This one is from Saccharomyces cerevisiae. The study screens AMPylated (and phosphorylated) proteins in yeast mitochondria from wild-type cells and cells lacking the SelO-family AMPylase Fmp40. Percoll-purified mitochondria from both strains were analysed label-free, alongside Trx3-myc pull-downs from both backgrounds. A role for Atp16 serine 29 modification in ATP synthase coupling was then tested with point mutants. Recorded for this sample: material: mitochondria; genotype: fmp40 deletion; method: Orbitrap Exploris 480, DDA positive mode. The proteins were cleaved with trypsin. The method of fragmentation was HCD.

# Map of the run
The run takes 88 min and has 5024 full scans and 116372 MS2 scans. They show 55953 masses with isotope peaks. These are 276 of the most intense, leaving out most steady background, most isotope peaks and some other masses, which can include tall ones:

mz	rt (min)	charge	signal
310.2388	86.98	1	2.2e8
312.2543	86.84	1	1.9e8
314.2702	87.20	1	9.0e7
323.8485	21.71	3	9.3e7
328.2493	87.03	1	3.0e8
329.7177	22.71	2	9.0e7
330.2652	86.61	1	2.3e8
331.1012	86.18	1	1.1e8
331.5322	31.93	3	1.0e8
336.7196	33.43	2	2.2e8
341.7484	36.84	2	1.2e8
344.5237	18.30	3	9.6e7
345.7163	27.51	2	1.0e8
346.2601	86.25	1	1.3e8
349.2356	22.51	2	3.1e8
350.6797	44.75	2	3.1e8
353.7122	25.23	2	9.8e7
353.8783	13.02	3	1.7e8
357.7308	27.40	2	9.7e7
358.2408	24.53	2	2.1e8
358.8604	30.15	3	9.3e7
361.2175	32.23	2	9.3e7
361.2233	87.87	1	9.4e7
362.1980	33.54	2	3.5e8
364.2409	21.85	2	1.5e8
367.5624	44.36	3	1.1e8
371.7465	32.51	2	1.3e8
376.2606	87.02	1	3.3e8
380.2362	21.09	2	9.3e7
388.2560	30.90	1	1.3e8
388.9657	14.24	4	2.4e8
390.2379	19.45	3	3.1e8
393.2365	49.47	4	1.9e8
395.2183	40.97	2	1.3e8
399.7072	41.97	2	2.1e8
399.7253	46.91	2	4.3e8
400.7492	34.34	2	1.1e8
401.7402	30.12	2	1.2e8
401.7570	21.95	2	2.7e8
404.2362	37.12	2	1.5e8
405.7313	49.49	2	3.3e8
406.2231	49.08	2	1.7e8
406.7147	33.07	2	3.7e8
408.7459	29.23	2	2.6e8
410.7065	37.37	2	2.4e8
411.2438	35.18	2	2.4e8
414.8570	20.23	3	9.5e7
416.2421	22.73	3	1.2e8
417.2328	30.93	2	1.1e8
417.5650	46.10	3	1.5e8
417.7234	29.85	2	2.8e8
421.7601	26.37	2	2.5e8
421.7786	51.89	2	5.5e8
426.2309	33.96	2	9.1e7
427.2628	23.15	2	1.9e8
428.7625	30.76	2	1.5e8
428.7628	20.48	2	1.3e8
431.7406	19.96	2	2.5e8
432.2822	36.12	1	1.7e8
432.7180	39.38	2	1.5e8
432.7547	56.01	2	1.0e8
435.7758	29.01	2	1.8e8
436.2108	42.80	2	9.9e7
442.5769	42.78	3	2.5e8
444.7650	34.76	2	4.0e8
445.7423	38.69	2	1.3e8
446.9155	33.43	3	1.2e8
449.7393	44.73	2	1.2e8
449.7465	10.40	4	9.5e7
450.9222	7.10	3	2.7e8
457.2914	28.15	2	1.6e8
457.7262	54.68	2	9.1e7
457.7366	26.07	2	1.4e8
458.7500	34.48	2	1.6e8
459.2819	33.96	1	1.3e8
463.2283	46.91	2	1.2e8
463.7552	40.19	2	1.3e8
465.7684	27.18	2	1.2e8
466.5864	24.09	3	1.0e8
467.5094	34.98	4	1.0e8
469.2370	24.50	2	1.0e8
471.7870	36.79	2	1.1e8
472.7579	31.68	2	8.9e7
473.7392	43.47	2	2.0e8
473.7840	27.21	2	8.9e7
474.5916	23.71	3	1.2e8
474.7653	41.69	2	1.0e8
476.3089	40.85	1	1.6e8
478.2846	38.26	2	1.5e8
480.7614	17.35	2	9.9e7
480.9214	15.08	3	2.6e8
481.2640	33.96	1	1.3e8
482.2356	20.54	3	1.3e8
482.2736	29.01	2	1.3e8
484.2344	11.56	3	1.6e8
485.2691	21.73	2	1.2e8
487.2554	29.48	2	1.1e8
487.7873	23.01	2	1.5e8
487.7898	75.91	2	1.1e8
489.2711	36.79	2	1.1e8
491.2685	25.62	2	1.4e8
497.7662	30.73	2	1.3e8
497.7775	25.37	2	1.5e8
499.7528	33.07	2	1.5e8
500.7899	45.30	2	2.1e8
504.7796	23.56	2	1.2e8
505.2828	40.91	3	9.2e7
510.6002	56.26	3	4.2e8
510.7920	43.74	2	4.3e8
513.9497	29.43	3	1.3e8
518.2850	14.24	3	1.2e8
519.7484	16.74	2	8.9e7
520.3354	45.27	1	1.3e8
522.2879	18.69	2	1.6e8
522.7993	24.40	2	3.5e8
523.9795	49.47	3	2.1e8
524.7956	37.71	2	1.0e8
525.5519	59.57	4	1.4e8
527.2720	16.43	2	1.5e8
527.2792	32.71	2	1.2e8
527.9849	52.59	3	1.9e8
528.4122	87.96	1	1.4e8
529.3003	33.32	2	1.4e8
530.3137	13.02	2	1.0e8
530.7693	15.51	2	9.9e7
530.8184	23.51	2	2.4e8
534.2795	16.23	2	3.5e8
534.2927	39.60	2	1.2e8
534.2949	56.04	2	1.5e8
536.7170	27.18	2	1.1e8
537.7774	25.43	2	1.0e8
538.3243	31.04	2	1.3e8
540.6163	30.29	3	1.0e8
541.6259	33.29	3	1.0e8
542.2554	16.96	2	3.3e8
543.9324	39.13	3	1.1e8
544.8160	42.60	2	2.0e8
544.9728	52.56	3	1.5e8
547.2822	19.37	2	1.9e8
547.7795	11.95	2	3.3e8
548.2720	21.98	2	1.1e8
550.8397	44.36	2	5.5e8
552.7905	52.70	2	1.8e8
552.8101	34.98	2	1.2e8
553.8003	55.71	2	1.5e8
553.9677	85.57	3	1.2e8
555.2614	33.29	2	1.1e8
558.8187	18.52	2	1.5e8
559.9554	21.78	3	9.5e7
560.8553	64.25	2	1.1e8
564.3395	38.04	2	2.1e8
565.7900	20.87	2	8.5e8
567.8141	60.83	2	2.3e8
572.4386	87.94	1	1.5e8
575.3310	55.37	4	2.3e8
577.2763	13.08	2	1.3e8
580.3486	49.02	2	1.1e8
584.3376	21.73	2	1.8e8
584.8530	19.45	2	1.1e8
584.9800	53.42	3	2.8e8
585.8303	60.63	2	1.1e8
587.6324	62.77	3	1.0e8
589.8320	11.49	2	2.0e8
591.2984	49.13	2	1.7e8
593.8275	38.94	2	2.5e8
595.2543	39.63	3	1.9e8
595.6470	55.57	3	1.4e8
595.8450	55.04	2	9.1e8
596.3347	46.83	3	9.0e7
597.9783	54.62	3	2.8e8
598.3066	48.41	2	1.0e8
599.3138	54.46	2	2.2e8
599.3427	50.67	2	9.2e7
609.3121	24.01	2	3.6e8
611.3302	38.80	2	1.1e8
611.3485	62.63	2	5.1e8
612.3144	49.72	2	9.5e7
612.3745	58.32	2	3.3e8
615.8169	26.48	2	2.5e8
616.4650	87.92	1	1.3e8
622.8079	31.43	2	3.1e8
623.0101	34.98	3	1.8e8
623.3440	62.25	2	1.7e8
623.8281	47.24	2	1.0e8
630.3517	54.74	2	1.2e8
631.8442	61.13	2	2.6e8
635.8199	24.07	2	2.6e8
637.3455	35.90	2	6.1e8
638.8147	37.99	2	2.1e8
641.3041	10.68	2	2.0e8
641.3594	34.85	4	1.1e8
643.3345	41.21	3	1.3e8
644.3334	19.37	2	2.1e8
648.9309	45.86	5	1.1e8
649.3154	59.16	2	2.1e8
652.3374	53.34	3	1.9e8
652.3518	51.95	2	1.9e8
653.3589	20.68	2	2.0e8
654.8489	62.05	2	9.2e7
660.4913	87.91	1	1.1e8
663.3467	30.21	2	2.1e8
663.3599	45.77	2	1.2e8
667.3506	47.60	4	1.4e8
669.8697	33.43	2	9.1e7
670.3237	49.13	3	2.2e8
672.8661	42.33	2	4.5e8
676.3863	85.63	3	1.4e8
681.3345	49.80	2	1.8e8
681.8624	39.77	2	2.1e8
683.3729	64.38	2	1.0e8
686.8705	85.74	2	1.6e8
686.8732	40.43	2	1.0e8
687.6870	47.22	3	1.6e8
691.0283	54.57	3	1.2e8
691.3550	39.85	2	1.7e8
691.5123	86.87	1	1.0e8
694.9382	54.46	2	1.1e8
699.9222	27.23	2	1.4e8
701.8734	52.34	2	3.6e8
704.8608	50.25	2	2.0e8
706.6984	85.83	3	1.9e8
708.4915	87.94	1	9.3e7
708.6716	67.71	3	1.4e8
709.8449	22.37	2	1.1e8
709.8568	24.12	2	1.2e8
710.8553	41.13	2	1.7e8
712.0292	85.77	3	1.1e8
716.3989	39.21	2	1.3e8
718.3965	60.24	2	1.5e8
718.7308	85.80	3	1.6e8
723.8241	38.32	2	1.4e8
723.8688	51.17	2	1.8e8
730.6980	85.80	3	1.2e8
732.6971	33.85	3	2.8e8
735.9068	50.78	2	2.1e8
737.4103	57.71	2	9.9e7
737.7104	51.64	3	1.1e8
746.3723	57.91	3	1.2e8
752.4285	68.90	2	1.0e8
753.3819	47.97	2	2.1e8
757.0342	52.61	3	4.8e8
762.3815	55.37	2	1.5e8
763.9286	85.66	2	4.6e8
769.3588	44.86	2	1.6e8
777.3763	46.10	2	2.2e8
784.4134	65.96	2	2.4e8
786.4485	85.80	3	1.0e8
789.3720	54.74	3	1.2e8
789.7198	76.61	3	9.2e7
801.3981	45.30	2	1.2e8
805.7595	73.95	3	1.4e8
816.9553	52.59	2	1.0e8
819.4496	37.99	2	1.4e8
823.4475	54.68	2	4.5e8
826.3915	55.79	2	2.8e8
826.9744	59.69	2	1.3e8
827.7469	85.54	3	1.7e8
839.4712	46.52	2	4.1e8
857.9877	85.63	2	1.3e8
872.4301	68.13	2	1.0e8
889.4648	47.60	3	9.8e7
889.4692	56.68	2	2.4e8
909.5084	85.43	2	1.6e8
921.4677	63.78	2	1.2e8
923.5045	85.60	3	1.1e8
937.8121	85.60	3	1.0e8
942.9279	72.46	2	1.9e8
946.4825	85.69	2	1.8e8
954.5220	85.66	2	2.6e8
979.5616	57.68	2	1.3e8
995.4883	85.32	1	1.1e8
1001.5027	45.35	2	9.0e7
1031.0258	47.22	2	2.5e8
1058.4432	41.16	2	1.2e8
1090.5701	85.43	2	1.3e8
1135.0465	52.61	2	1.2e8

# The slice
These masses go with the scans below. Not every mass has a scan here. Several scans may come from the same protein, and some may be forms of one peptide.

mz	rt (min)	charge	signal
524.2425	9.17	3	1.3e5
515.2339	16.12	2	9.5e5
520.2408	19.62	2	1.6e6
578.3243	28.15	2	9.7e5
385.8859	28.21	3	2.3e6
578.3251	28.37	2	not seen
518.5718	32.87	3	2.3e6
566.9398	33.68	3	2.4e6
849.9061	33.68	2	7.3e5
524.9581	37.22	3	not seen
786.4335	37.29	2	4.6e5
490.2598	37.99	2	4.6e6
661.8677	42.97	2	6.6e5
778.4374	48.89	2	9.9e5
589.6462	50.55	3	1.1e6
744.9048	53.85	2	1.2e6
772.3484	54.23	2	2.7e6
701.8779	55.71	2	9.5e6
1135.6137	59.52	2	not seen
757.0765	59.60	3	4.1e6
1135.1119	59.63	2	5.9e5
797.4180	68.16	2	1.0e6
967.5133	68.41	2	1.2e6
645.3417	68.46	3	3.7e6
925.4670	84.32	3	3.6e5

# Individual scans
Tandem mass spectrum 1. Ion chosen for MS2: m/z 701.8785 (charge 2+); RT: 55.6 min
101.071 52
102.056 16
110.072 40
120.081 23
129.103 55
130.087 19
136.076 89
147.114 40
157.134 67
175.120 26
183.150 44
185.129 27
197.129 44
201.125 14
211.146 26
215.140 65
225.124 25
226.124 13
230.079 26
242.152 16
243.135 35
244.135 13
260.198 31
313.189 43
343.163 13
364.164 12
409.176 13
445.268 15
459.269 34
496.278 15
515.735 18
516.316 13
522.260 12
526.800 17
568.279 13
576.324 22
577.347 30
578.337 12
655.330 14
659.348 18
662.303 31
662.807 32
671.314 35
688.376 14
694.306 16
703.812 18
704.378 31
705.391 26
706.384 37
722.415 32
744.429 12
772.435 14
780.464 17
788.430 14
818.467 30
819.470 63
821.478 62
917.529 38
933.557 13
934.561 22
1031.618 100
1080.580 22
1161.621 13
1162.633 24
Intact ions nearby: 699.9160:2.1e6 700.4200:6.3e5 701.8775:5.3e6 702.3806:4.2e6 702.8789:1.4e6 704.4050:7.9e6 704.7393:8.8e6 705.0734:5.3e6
Peptide call: ELDNILESTQLK - secure, 99%
Source protein: Dynamin-like GTPase MGM1, mitochondrial (MGM1, P32266)
Explained peaks: y1 +K (147.11); y2 +L (260.20); y7 (818.47); b2 +EL (243.14); y1-H2O (129.10); y1-NH3 (130.09); b2-H2O (225.12); a1 (102.06); a2 (215.14); imm Q (101.07)

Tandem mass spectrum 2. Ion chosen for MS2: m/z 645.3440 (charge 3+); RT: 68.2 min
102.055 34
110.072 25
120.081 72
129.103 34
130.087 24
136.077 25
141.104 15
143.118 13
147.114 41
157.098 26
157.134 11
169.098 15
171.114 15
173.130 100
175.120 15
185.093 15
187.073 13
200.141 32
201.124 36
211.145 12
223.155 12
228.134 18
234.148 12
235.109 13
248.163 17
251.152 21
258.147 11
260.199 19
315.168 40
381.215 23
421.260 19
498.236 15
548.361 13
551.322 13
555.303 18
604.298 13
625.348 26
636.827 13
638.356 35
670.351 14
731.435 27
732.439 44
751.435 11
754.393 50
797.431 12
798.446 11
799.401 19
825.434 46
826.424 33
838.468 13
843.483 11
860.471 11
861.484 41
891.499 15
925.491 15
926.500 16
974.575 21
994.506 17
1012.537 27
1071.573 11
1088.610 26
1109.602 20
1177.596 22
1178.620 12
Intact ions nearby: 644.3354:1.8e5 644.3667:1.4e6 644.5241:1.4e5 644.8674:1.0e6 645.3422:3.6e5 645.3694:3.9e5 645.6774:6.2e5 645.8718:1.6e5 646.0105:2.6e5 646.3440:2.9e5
Peptide call: HLGLFGEAPSSSLSGIFSK - secure, 99%
Source protein: Dynamin-like GTPase MGM1, mitochondrial (MGM1, P32266)
Explained peaks: y1 +K (147.11); y2 +S (234.15); y3 +F (381.22); y5 +GI (551.32); y6 +S (638.36); y7 +L (751.44); y8 +S (838.47); y9 +S (925.49); y10 +S (1012.54); y11 +P (1109.60); y11++ (555.30); b2 +HL (251.15); b4 +GL (421.26); b6 +FG (625.35); b7 +E (754.39); b8 +A (825.43); y1-H2O (129.10); y1-NH3 (130.09); a2 (223.16); a8 (797.43); int(LSG) (258.15); imm E (102.06); imm H (110.07); imm F (120.08); y9 isotope (926.50)

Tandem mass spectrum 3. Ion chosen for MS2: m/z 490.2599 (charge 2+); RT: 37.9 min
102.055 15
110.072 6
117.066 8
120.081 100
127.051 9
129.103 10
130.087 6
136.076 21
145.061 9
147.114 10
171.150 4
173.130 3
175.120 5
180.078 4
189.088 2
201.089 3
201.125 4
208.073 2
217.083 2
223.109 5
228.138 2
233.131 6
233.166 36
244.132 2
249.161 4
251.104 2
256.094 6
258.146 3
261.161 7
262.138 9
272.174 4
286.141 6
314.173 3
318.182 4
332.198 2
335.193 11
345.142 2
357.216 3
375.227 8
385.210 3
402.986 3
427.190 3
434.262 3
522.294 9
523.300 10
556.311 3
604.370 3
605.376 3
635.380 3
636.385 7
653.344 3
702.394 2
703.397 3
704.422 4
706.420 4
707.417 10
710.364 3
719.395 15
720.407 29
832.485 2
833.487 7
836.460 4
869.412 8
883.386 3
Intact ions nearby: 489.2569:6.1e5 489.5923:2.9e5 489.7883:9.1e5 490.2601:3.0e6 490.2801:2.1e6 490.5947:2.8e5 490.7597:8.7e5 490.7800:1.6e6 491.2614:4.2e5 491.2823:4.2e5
Peptide call: GSEAIFLDK - secure, 99%
Source protein: Dynamin-like GTPase MGM1, mitochondrial (MGM1, P32266)
Explained peaks: y1 +K (147.11); y2 +D (262.14); y3 +L (375.23); y4 +F (522.29); y5 +I (635.38); y6 +A (706.42); b2 +GS (145.06); b4 +EA (345.14); y1-H2O (129.10); y1-NH3 (130.09); y2-H2O (244.13); y3-H2O (357.22); b2-H2O (127.05); b3-H2O (256.09); a2 (117.07); int(EAI) (314.17); int(AIF) (332.20); imm E (102.06); imm F (120.08)

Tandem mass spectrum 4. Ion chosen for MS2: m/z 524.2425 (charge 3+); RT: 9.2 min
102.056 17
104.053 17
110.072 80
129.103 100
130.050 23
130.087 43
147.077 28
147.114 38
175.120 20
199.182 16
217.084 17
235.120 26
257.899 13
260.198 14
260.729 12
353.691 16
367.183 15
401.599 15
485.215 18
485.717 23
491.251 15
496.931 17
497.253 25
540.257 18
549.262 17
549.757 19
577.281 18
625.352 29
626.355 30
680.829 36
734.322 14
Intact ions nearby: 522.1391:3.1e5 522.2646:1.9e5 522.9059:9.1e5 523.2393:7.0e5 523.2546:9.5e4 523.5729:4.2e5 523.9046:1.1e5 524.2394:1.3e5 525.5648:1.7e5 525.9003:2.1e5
Peptide call: not identified

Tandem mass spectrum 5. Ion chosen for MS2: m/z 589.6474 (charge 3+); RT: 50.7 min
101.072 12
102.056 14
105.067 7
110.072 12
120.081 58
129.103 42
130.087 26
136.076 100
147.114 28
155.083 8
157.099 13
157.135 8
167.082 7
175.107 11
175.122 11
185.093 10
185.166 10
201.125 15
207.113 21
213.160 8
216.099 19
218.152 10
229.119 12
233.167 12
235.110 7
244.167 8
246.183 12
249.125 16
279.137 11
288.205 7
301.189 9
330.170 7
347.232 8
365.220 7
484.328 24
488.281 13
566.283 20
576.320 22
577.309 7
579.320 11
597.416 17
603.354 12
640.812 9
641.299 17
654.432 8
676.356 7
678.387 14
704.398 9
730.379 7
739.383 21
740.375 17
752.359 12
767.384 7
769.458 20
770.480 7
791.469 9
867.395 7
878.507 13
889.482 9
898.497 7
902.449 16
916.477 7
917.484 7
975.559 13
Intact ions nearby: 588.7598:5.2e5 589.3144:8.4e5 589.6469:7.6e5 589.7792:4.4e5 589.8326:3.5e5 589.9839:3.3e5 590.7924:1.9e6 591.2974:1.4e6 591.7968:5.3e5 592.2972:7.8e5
Peptide call: RLTLLGDEQVEM[Oxidation]FAK with an M+1 precursor - secure, 99%
Source protein: Dynamin-like GTPase MGM1, mitochondrial (MGM1, P32266)
Explained peaks: y1 +K (147.11); y2 +A (218.15); y3 +F (365.22); y5 +EM[Oxidation] (641.30); y6 +V (740.38); b4 (484.33); b5 +L (597.42); b6 +G (654.43); b7 +D (769.46); b8 +E (898.50); y1-H2O (129.10); y1-NH3 (130.09); y2-NH3 (201.13); imm Q (101.07); imm E (102.06); imm F (120.08)

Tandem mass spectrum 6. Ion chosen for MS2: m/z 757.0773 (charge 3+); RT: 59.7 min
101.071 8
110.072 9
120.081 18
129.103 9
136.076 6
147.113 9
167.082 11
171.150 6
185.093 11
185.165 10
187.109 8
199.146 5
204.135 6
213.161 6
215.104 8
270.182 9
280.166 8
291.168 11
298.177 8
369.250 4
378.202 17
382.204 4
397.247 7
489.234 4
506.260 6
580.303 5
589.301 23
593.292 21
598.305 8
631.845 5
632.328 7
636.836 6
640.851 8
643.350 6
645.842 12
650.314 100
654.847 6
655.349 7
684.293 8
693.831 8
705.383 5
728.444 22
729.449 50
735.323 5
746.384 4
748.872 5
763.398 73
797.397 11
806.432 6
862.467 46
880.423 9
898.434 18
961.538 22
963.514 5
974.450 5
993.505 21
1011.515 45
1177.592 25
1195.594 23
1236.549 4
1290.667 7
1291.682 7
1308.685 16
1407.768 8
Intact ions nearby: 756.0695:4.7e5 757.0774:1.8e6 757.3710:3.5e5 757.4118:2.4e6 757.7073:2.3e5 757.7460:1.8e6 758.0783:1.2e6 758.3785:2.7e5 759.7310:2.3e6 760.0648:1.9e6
Peptide call: VDSSSAHLTLPSIVVIGSQSSGK - secure, 99%
Source protein: Dynamin-like GTPase MGM1, mitochondrial (MGM1, P32266)
Explained peaks: y1 +K (147.11); y2 +G (204.14); y3 +S (291.17); y4 +S (378.20); y5 +Q (506.26); y6 +S (593.29); y7 +G (650.31); y8 +I (763.40); y8++ (382.20); y9 +V (862.47); y10 +V (961.54); b2 +VD (215.10); b7 (684.29); b9 +LT (898.43); b10 +L (1011.52); b12 +PS (1195.59); b12++ (598.31); b13 +I (1308.69); b13++ (654.85); y1-H2O (129.10); y5-NH3 (489.23); b9-H2O (880.42); b10-H2O (993.51); b12-H2O (1177.59); b12-H2O++ (589.30); b13-H2O (1290.67); b13-H2O++ (645.84); a2 (187.11); int(PS-H2O) (167.08); int(VV-CO) (171.15); int(PS) (185.09); int(IV-CO) (185.17); int(VV) (199.15); int(IV) (213.16); int(VIG) (270.18); int(LPS-H2O) (280.17); int(LPS) (298.18); int(VVIG) (369.25); int(PSIV) (397.25); imm Q (101.07); imm H (110.07); b13++ isotope (655.35)

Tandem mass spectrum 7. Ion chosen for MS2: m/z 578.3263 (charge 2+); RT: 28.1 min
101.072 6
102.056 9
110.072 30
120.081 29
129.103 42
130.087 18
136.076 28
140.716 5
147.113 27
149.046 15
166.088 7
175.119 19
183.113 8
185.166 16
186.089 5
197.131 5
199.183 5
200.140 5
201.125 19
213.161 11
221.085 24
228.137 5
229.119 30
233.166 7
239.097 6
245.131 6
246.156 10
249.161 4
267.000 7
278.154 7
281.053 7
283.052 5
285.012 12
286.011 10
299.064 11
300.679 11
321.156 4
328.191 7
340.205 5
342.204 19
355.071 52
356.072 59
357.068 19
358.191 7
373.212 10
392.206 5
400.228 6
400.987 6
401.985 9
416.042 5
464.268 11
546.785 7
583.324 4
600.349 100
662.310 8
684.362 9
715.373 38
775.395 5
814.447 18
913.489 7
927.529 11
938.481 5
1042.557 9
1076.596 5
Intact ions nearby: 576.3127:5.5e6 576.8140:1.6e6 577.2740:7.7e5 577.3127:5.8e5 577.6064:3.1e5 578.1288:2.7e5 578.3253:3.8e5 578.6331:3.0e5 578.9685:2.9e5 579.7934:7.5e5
Peptide call: LDLVDPEKAR - secure, 99%
Source protein: Dynamin-like GTPase MGM1, mitochondrial (MGM1, P32266)
Explained peaks: y1 +R (175.12); y2 +A (246.16); y5 +PEK (600.35); y5++ (300.68); y6 +D (715.37); y6++ (358.19); y7 +V (814.45); y8 +L (927.53); y8++ (464.27); y9 +D (1042.56); b2 +LD (229.12); b3 +L (342.20); y5-NH3 (583.32); a2 (201.13); int(DLV) (328.19); imm E (102.06)

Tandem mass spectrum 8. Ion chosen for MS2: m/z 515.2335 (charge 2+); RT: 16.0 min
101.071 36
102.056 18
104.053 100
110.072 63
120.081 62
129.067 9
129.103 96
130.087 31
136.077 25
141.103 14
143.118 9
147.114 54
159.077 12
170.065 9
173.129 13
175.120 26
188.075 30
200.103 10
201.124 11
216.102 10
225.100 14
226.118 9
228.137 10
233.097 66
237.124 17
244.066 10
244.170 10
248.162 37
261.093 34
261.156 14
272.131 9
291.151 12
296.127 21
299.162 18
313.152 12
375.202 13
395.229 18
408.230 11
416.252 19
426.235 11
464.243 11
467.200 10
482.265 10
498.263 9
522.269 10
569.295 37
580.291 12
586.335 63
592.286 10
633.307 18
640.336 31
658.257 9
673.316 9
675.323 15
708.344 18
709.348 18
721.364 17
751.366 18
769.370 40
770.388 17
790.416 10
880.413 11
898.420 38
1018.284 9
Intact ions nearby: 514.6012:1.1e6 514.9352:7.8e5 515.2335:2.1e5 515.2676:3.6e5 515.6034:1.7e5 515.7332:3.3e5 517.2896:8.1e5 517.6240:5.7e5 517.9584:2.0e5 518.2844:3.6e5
Peptide call: MEEASSFTK - secure, 99%
Source protein: Dynamin-like GTPase MGM1, mitochondrial (MGM1, P32266)
Explained peaks: y1 +K (147.11); y2 +T (248.16); y3 +F (395.23); y4 +S (482.27); y5 +S (569.30); y6 +A (640.34); y7 +E (769.37); y8 +E (898.42); b2 +ME (261.09); y1-H2O (129.10); y1-NH3 (130.09); y4-H2O (464.24); y7-H2O (751.37); y8-H2O (880.41); a2 (233.10); int(AS) (159.08); imm E (102.06); imm M (104.05); imm F (120.08)
Likely interfering peptide: LSHNQQLAQFNNK (3+), giving b2 (201.12); y2 (261.16); y3 (375.20); y4 (522.27); b5 (580.29); b6 (708.34); y6 (721.36)

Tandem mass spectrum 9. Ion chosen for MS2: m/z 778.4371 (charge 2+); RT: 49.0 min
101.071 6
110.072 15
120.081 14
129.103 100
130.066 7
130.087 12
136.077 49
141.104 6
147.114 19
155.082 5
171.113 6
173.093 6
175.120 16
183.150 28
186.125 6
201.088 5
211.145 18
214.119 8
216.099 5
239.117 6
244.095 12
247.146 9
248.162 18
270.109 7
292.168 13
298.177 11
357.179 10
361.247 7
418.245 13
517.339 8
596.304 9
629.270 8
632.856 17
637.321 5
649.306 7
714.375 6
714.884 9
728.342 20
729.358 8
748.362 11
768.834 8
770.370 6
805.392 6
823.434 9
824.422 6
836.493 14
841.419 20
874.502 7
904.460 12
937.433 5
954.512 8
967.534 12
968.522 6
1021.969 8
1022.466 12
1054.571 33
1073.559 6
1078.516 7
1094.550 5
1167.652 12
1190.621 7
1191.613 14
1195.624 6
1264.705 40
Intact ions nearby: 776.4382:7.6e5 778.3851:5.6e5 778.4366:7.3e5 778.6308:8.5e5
Peptide call: KYPLSMGYVGVITK - secure, 99%
Source protein: Dynamin-like GTPase MGM1, mitochondrial (MGM1, P32266)
Explained peaks: y1 +K (147.11); y2 +T (248.16); y3 +I (361.25); y5 +GV (517.34); y8 +GYV (836.49); y9 +M (967.53); y10 +S (1054.57); y11 +L (1167.65); y12 +P (1264.71); y12++ (632.86); b2 +KY (292.17); b11 (1195.62); y1-H2O (129.10); y1-NH3 (130.09); int(PLS) (298.18); int(PLSMGY) (649.31); imm Y (136.08)

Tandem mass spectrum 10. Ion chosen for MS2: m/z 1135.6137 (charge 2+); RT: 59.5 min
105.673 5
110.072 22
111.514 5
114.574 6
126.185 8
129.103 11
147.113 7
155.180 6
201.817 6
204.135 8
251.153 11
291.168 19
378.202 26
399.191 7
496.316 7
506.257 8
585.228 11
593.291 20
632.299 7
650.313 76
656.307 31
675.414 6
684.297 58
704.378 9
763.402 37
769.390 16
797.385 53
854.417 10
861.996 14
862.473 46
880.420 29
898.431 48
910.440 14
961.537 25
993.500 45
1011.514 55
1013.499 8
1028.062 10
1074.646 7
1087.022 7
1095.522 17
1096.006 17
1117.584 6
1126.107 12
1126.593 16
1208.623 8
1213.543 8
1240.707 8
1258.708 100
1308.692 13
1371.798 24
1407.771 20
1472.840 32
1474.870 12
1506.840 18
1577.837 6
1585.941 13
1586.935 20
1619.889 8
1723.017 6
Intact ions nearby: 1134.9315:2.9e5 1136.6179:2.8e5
Peptide call: VDSSSAHLTLPSIVVIGSQSSGK with an M+1 precursor - secure, 99%
Source protein: Dynamin-like GTPase MGM1, mitochondrial (MGM1, P32266)
Explained peaks: y1 +K (147.11); y2 +G (204.14); y3 +S (291.17); y4 +S (378.20); y5 +Q (506.26); y6 +S (593.29); y7 +G (650.31); y8 +I (763.40); y9 +V (862.47); y10 +V (961.54); y13 +PSI (1258.71); y14 +L (1371.80); y15 +T (1472.84); y16 +L (1585.94); y17++ +H (862.00); y21++ (1028.06); b7 (684.30); b8 +L (797.39); b9 +T (898.43); b10 +L (1011.51); b13 +PSI (1308.69); b14 +V (1407.77); b14++ (704.38); b15 +V (1506.84); b16 +I (1619.89); y1-H2O (129.10); y7-H2O (632.30); y13-H2O (1240.71); b9-H2O (880.42); b10-H2O (993.50); a7 (656.31); a8 (769.39); precursor-H2O++ (1126.11); precursor-NH3++ (1126.59); int(HL) (251.15); int(PSIVV) (496.32); imm H (110.07); y16 isotope (1586.94)

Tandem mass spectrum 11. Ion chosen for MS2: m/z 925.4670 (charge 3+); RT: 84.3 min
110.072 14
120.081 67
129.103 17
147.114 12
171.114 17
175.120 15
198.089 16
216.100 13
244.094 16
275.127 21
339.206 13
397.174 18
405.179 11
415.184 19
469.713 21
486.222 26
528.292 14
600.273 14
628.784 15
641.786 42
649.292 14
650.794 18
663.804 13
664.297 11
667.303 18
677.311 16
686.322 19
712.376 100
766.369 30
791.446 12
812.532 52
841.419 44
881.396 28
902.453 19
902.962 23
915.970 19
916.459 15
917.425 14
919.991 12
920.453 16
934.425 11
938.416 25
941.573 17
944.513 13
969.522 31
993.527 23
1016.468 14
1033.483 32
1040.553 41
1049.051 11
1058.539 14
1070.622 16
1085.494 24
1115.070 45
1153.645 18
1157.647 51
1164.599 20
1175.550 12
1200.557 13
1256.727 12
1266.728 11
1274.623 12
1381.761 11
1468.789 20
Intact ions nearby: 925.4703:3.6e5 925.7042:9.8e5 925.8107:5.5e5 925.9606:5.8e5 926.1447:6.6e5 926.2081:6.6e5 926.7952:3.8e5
Peptide call: MLMELNMAVPTSEAVSEEPIQLTIK - probable, 90%
Source protein: Dynamin-like GTPase MGM1, mitochondrial (MGM1, P32266)
Explained peaks: y1 +K (147.11); y7 (812.53); y8 +E (941.57); y9 +E (1070.62); y10 +S (1157.65); y11 +V (1256.73); b8 (934.43); b9 +V (1033.48); y1-H2O (129.10); b9-NH3 (1016.47)

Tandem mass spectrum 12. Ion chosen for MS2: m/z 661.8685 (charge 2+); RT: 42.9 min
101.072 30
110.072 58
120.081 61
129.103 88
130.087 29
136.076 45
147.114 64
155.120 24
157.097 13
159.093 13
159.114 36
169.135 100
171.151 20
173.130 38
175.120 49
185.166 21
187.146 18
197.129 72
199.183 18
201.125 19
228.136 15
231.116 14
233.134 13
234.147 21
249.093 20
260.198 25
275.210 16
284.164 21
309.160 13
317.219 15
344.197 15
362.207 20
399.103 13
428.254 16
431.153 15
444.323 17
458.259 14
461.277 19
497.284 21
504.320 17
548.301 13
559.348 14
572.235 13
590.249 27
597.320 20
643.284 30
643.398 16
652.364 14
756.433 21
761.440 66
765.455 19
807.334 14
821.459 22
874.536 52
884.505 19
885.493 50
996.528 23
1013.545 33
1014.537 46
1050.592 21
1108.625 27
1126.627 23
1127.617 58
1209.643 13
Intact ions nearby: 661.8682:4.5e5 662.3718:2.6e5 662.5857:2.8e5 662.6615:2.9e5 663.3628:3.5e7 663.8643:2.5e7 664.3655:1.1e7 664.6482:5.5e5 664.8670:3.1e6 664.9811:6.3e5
Peptide call: LSTM[Oxidation]LTTN[Deamidated]AILK - secure, 98%
Source protein: Dynamin-like GTPase MGM1, mitochondrial (MGM1, P32266)
Explained peaks: y1 +K (147.11); y2 +L (260.20); y4 +AI (444.32); y5 +N[Deamidated] (559.35); y7 +TT (761.44); y8 +L (874.54); y11 +STM[Oxidation] (1209.64); b2 +LS (201.13); y1-H2O (129.10); y1-NH3 (130.09); b3-H2O (284.16); a2 (173.13)

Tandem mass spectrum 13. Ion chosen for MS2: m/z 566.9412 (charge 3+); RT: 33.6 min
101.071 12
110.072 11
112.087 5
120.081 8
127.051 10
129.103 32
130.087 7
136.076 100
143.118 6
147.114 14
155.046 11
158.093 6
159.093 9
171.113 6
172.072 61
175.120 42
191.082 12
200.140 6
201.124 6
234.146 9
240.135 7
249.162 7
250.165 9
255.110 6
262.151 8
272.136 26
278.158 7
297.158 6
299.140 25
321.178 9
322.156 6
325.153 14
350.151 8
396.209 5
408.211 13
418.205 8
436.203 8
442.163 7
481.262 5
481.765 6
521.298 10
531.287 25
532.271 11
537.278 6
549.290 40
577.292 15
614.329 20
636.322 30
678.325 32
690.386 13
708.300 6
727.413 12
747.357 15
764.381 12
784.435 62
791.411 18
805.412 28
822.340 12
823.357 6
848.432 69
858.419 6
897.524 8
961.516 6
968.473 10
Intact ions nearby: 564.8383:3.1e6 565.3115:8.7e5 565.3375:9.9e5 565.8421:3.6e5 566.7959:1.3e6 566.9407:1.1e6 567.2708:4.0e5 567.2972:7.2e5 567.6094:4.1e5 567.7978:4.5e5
Peptide call: YWKDDNLQDLSSSK - secure, 99%
Source protein: Dynamin-like GTPase MGM1, mitochondrial (MGM1, P32266)
Explained peaks: y1 +K (147.11); y2 +S (234.15); y3 +S (321.18); y4 +S (408.21); y5 +L (521.30); y6 +D (636.32); y7 +Q (764.38); b2 +YW (350.15); b5 +KDD (708.30); b6 +N (822.34); y1-H2O (129.10); y1-NH3 (130.09); y7-NH3 (747.36); a2 (322.16); imm Q (101.07); imm Y (136.08); imm W (159.09)
Likely interfering peptide: GNIGLM[Oxidation]LNER (2+), giving b2 (172.07); y1 (175.12); y3 (418.21); y4 (531.29); y5 (678.33); y6 (791.41); y7 (848.43); y8 (961.52)

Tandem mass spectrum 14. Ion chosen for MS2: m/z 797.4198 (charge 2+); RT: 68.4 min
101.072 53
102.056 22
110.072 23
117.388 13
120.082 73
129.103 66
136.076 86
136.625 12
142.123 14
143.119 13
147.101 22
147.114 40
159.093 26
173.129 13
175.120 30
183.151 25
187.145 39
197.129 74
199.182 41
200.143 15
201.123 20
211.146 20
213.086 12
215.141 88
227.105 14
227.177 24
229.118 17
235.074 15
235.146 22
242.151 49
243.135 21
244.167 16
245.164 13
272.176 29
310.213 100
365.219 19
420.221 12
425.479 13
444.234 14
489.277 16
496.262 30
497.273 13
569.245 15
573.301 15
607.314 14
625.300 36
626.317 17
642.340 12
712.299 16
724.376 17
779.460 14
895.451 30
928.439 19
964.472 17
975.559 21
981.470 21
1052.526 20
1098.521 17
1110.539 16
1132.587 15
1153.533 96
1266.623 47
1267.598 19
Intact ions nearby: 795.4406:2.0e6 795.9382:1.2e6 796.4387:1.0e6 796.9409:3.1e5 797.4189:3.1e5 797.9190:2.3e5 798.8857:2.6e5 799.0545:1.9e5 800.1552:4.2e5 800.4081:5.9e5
Peptide call: LTLLGDEQVEMFAK - secure, 99%
Source protein: Dynamin-like GTPase MGM1, mitochondrial (MGM1, P32266)
Explained peaks: y1 +K (147.11); y3 +FA (365.22); y4 +M (496.26); y5 +E (625.30); y6 +V (724.38); y8 +EQ (981.47); y10 +GD (1153.53); y11 +L (1266.62); b2 +LT (215.14); y1-H2O (129.10); y2-NH3 (201.12); b2-H2O (197.13); b3-H2O (310.21); a2 (187.15); imm Q (101.07); imm E (102.06); imm F (120.08)

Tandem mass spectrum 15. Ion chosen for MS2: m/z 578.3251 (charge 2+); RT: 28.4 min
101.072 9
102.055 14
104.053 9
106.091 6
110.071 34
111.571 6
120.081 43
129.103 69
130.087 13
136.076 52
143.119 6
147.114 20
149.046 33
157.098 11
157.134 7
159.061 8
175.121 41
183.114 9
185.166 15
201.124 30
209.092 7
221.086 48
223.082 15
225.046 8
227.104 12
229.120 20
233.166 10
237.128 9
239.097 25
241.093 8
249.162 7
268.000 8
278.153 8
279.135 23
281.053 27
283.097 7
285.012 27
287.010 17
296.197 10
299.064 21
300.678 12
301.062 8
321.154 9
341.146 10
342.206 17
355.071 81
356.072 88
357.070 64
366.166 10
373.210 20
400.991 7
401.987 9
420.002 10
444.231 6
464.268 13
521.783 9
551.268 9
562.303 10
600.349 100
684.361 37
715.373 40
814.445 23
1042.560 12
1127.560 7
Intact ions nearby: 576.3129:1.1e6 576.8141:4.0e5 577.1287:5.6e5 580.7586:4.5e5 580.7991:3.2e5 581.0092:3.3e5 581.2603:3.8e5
Same precursor as scan 7 and at about the same time. Recurring here: that scan's b3, y1, y5, y5++, y6, y7, y8++ and y9.
Peptide call: LDLVDPEKAR - secure, 99%
Source protein: Dynamin-like GTPase MGM1, mitochondrial (MGM1, P32266)
Explained peaks: y1 +R (175.12); y5 (600.35); y5++ (300.68); y6 +D (715.37); y7 +V (814.45); y8++ +L (464.27); y9 +D (1042.56); y9++ (521.78); b2 +LD (229.12); b3 +L (342.21); a2 (201.12); imm E (102.06)

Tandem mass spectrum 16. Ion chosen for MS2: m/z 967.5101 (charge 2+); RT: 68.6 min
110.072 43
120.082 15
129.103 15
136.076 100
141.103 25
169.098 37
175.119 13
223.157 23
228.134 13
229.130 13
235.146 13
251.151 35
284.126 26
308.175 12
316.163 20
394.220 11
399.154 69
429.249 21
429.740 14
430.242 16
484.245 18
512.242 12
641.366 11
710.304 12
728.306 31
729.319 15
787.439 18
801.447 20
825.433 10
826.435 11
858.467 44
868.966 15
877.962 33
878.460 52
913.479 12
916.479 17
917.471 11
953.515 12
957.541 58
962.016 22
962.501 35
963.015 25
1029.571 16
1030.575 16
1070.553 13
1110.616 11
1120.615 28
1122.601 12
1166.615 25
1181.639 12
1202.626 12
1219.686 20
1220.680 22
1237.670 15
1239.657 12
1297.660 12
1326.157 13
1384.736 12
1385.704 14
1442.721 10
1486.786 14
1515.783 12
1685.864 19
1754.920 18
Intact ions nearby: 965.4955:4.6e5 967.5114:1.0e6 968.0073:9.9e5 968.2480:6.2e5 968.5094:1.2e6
Peptide call: HLGLFGEAPSSSLSGIFSK - uncertain, 60%
Source protein: Dynamin-like GTPase MGM1, mitochondrial (MGM1, P32266), if the peptide is right
Explained peaks: b2 +HL (251.15); b3 +G (308.18); b8 (825.43); y1-H2O (129.10); a2 (223.16); imm H (110.07); imm F (120.08)

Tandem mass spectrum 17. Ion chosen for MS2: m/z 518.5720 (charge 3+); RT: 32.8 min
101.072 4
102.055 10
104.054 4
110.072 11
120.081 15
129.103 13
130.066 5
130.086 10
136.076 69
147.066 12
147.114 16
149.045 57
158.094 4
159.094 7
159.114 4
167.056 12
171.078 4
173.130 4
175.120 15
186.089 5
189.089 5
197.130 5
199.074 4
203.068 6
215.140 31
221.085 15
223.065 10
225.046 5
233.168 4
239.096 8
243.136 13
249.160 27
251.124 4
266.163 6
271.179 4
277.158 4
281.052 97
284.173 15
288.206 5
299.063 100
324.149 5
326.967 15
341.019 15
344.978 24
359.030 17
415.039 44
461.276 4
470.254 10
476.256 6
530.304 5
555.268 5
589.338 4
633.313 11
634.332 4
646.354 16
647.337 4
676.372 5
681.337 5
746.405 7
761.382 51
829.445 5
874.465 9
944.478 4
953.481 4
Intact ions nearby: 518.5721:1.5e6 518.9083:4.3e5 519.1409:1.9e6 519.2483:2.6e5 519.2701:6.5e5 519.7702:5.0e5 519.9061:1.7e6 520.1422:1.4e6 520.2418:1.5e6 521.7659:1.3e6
Peptide call: LESDTDM[Oxidation]LYWHK - secure, 99%
Source protein: Dynamin-like GTPase MGM1, mitochondrial (MGM1, P32266)
Explained peaks: y1 +K (147.11); y2 +H (284.17); y3 +W (470.25); y4 +Y (633.31); y5 +L (746.41); y8++ +TDM[Oxidation] (555.27); b2 +LE (243.14); y1-H2O (129.10); y1-NH3 (130.09); y2-H2O (266.16); y6-CH4SO (829.45); a2 (215.14); imm E (102.06); imm M (104.05); imm H (110.07); imm Y (136.08); imm W (159.09)
Likely interfering peptide: YLDGLTAER (2+), giving y1 (175.12); b2 (277.16); y5 (589.34); y6 (646.35); y7 (761.38); y8 (874.47)

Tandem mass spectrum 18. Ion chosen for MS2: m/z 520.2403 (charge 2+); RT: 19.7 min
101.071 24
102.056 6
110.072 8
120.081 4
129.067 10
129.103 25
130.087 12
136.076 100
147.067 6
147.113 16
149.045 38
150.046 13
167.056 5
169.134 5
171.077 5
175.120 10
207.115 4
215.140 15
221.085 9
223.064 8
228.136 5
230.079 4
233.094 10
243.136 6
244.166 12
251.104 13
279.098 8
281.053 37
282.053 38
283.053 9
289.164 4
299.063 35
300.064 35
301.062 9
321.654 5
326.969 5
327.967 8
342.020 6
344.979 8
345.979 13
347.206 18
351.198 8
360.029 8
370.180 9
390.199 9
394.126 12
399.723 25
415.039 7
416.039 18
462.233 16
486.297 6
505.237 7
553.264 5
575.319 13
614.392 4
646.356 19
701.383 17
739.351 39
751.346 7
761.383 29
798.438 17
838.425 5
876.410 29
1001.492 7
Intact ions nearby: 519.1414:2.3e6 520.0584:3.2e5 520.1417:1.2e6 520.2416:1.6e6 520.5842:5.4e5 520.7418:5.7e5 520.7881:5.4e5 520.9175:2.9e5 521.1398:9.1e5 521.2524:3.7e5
Peptide call: unidentified

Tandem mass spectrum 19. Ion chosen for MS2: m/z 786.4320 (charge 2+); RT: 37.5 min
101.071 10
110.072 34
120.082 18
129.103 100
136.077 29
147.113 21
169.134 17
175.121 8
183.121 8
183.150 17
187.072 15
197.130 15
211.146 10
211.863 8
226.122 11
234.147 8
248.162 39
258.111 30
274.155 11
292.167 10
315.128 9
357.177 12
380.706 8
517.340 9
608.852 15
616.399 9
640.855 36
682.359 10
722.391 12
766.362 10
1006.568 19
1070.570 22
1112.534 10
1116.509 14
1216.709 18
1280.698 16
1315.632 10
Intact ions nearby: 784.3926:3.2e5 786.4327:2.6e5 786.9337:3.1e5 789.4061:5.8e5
Against scan 9, the neutral mass is about 15.99 Da heavier. Recurring here: that scan's b2, y1, y2 and y5. Shifted by that mass, divided by the ion's charge: that scan's y10 to 1070.57, y12 to 1280.70, y12++ to 640.86.
Peptide call: KYPLSM[Oxidation]GYVGVITK - secure, 99%
Source protein: Dynamin-like GTPase MGM1, mitochondrial (MGM1, P32266)
Explained peaks: y1 +K (147.11); y2 +T (248.16); y5 +GVI (517.34); y6 +V (616.40); y10 (1070.57); y12 +PL (1280.70); y12++ (640.86); y13++ +Y (722.39); b2 +KY (292.17); b10 (1112.53); y1-H2O (129.10); y10-CH4SO (1006.57); y12-CH4SO++ (608.85); b2-H2O (274.16); imm Y (136.08)

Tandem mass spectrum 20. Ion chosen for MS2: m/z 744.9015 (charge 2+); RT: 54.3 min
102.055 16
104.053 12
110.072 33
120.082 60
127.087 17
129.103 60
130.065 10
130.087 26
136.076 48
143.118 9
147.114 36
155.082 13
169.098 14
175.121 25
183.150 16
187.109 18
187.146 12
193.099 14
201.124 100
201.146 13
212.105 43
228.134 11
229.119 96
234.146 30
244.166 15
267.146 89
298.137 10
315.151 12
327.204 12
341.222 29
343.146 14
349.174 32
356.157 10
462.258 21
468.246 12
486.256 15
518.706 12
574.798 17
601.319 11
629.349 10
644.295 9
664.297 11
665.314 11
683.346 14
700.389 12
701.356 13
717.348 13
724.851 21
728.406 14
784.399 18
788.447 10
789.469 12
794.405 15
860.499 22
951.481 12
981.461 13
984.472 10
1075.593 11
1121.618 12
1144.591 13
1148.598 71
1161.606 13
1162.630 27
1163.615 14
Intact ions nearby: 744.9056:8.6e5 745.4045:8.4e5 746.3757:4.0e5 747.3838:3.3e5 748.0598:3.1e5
Peptide call: DLVSNTAINVLN[Deamidated]SK - secure, 99%
Source protein: Dynamin-like GTPase MGM1, mitochondrial (MGM1, P32266)
Explained peaks: y1 +K (147.11); y2 +S (234.15); y3 +N[Deamidated] (349.17); y4 +L (462.26); y7 +INV (788.45); y11 (1161.61); b2 +DL (229.12); b7 (701.36); y1-H2O (129.10); y1-NH3 (130.09); y11-NH3 (1144.59); b7-H2O (683.35); a2 (201.12); int(INV) (327.20)

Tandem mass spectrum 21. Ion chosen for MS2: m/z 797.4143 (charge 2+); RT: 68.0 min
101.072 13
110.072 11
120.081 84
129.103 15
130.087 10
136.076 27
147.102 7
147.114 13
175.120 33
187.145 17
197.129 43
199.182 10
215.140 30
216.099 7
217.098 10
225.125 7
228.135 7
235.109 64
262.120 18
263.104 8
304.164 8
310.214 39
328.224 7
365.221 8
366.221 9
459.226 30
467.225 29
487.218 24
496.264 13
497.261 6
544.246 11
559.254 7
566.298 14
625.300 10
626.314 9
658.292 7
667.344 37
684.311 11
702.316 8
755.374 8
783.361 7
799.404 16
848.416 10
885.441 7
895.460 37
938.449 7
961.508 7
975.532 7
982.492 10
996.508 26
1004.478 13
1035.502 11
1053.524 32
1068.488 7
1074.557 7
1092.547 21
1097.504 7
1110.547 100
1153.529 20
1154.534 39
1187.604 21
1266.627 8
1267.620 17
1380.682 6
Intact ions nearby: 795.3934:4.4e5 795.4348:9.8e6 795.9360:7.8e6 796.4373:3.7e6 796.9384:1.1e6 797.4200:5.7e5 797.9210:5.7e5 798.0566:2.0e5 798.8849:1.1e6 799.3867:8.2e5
The same precursor as scan 14 and at about the same time. Shared peaks include that scan's b2, y1, y3, y4, y5 and y10.
Peptide call: LTLLGDEQVEMFAK - secure, 99%
Source protein: Dynamin-like GTPase MGM1, mitochondrial (MGM1, P32266)
Explained peaks: y1 +K (147.11); y3 +FA (365.22); y4 +M (496.26); y5 +E (625.30); y10 (1153.53); b2 +LT (215.14); b3 +L (328.22); y1-H2O (129.10); y1-NH3 (130.09); b2-H2O (197.13); b3-H2O (310.21); a2 (187.15); imm Q (101.07); imm F (120.08)

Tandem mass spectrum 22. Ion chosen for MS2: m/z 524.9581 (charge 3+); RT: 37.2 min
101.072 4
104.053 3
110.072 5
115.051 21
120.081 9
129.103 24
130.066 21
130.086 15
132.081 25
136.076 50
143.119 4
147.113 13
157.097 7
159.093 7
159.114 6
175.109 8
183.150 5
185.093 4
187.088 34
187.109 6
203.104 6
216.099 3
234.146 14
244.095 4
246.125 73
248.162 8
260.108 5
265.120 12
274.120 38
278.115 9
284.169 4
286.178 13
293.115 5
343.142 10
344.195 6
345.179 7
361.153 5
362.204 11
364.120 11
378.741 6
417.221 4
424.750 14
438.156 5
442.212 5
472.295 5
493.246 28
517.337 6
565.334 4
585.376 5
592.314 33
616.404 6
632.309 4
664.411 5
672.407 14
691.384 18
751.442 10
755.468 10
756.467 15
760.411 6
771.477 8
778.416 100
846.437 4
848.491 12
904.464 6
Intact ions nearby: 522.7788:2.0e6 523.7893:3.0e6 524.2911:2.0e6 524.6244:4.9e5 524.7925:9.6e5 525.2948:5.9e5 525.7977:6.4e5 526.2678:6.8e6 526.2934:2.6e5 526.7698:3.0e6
Peptide call: KYPLSM[Oxidation]GYVGVITK with an M+1 precursor - favoured, 70%
Source protein: Dynamin-like GTPase MGM1, mitochondrial (MGM1, P32266), if the peptide is right
Explained peaks: y1 +K (147.11); y2 +T (248.16); y5 +GVI (517.34); y6 +V (616.40); y1-H2O (129.10); y1-NH3 (130.09); imm M (104.05); imm Y (136.08)

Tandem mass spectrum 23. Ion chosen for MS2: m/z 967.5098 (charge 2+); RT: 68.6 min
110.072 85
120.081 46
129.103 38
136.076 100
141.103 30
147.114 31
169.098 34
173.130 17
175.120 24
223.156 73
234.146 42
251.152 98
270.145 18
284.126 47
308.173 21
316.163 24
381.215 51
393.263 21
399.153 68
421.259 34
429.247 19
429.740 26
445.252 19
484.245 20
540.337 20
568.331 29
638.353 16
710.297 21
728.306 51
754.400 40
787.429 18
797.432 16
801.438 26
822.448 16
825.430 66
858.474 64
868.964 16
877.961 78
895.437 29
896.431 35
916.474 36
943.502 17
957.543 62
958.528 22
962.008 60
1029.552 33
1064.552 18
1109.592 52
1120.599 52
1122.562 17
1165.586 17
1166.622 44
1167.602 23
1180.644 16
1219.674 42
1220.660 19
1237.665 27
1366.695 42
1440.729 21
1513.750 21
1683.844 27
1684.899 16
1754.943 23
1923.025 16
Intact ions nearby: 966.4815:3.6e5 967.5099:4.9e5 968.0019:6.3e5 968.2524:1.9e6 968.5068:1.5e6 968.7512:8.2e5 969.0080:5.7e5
The same neutral mass as scan 2, in a different charge state and at about the same time. Shared peaks include scan 2's b4, b7, b8, y1, y2, y3, y6 and y11.
Peptide call: HLGLFGEAPSSSLSGIFSK - secure, 99%
Source protein: Dynamin-like GTPase MGM1, mitochondrial (MGM1, P32266)
Explained peaks: y1 +K (147.11); y2 +S (234.15); y3 +F (381.22); y6 +SGI (638.35); y11 (1109.59); y14 +GEA (1366.70); y15 +F (1513.75); b2 +HL (251.15); b3 +G (308.17); b4 +L (421.26); b5 +F (568.33); b7 +GE (754.40); b8 +A (825.43); b15 (1440.73); y1-H2O (129.10); a2 (223.16); a4 (393.26); a8 (797.43); imm H (110.07); imm F (120.08)

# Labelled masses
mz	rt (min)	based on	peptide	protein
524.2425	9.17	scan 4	unknown	-
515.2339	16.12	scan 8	MEEASSFTK	MGM1
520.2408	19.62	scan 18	unknown	-
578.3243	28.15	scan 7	LDLVDPEKAR	MGM1
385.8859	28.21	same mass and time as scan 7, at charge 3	LDLVDPEKAR	MGM1
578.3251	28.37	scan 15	LDLVDPEKAR	MGM1
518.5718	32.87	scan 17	LESDTDM[Oxidation]LYWHK	MGM1
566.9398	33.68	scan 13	YWKDDNLQDLSSSK	MGM1
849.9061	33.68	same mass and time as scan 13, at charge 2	YWKDDNLQDLSSSK	MGM1
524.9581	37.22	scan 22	KYPLSM[Oxidation]GYVGVITK with an M+1 precursor (uncertain)	MGM1, if the peptide is right
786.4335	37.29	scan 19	KYPLSM[Oxidation]GYVGVITK	MGM1
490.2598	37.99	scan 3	GSEAIFLDK	MGM1
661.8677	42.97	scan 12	LSTM[Oxidation]LTTN[Deamidated]AILK	MGM1
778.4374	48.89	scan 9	KYPLSMGYVGVITK	MGM1
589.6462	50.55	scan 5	RLTLLGDEQVEM[Oxidation]FAK with an M+1 precursor	MGM1
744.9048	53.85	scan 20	DLVSNTAINVLN[Deamidated]SK	MGM1
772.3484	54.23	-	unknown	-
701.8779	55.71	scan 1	ELDNILESTQLK	MGM1
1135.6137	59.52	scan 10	VDSSSAHLTLPSIVVIGSQSSGK with an M+1 precursor	MGM1
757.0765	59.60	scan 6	VDSSSAHLTLPSIVVIGSQSSGK	MGM1
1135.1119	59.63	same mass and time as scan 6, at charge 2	VDSSSAHLTLPSIVVIGSQSSGK	MGM1
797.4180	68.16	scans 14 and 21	LTLLGDEQVEMFAK	MGM1
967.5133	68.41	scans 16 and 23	HLGLFGEAPSSSLSGIFSK	MGM1
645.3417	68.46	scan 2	HLGLFGEAPSSSLSGIFSK	MGM1
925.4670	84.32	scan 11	MLMELNMAVPTSEAVSEEPIQLTIK	MGM1

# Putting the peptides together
- Scans 1, 2, 3, 5, 6, 7, 8, 9, 10, 11, 12, 13, 14, 15, 17, 19, 20, 21 and 23: 14 peptides of Dynamin-like GTPase MGM1, mitochondrial (MGM1, P32266). These scans cover residues 92-100, 201-223, 282-306, 387-396, 403-416, 425-443, 580-605, 622-645, 652-665, 753-761 and 825-839 of its 881 residues. Scans 16 and 22 may belong here too.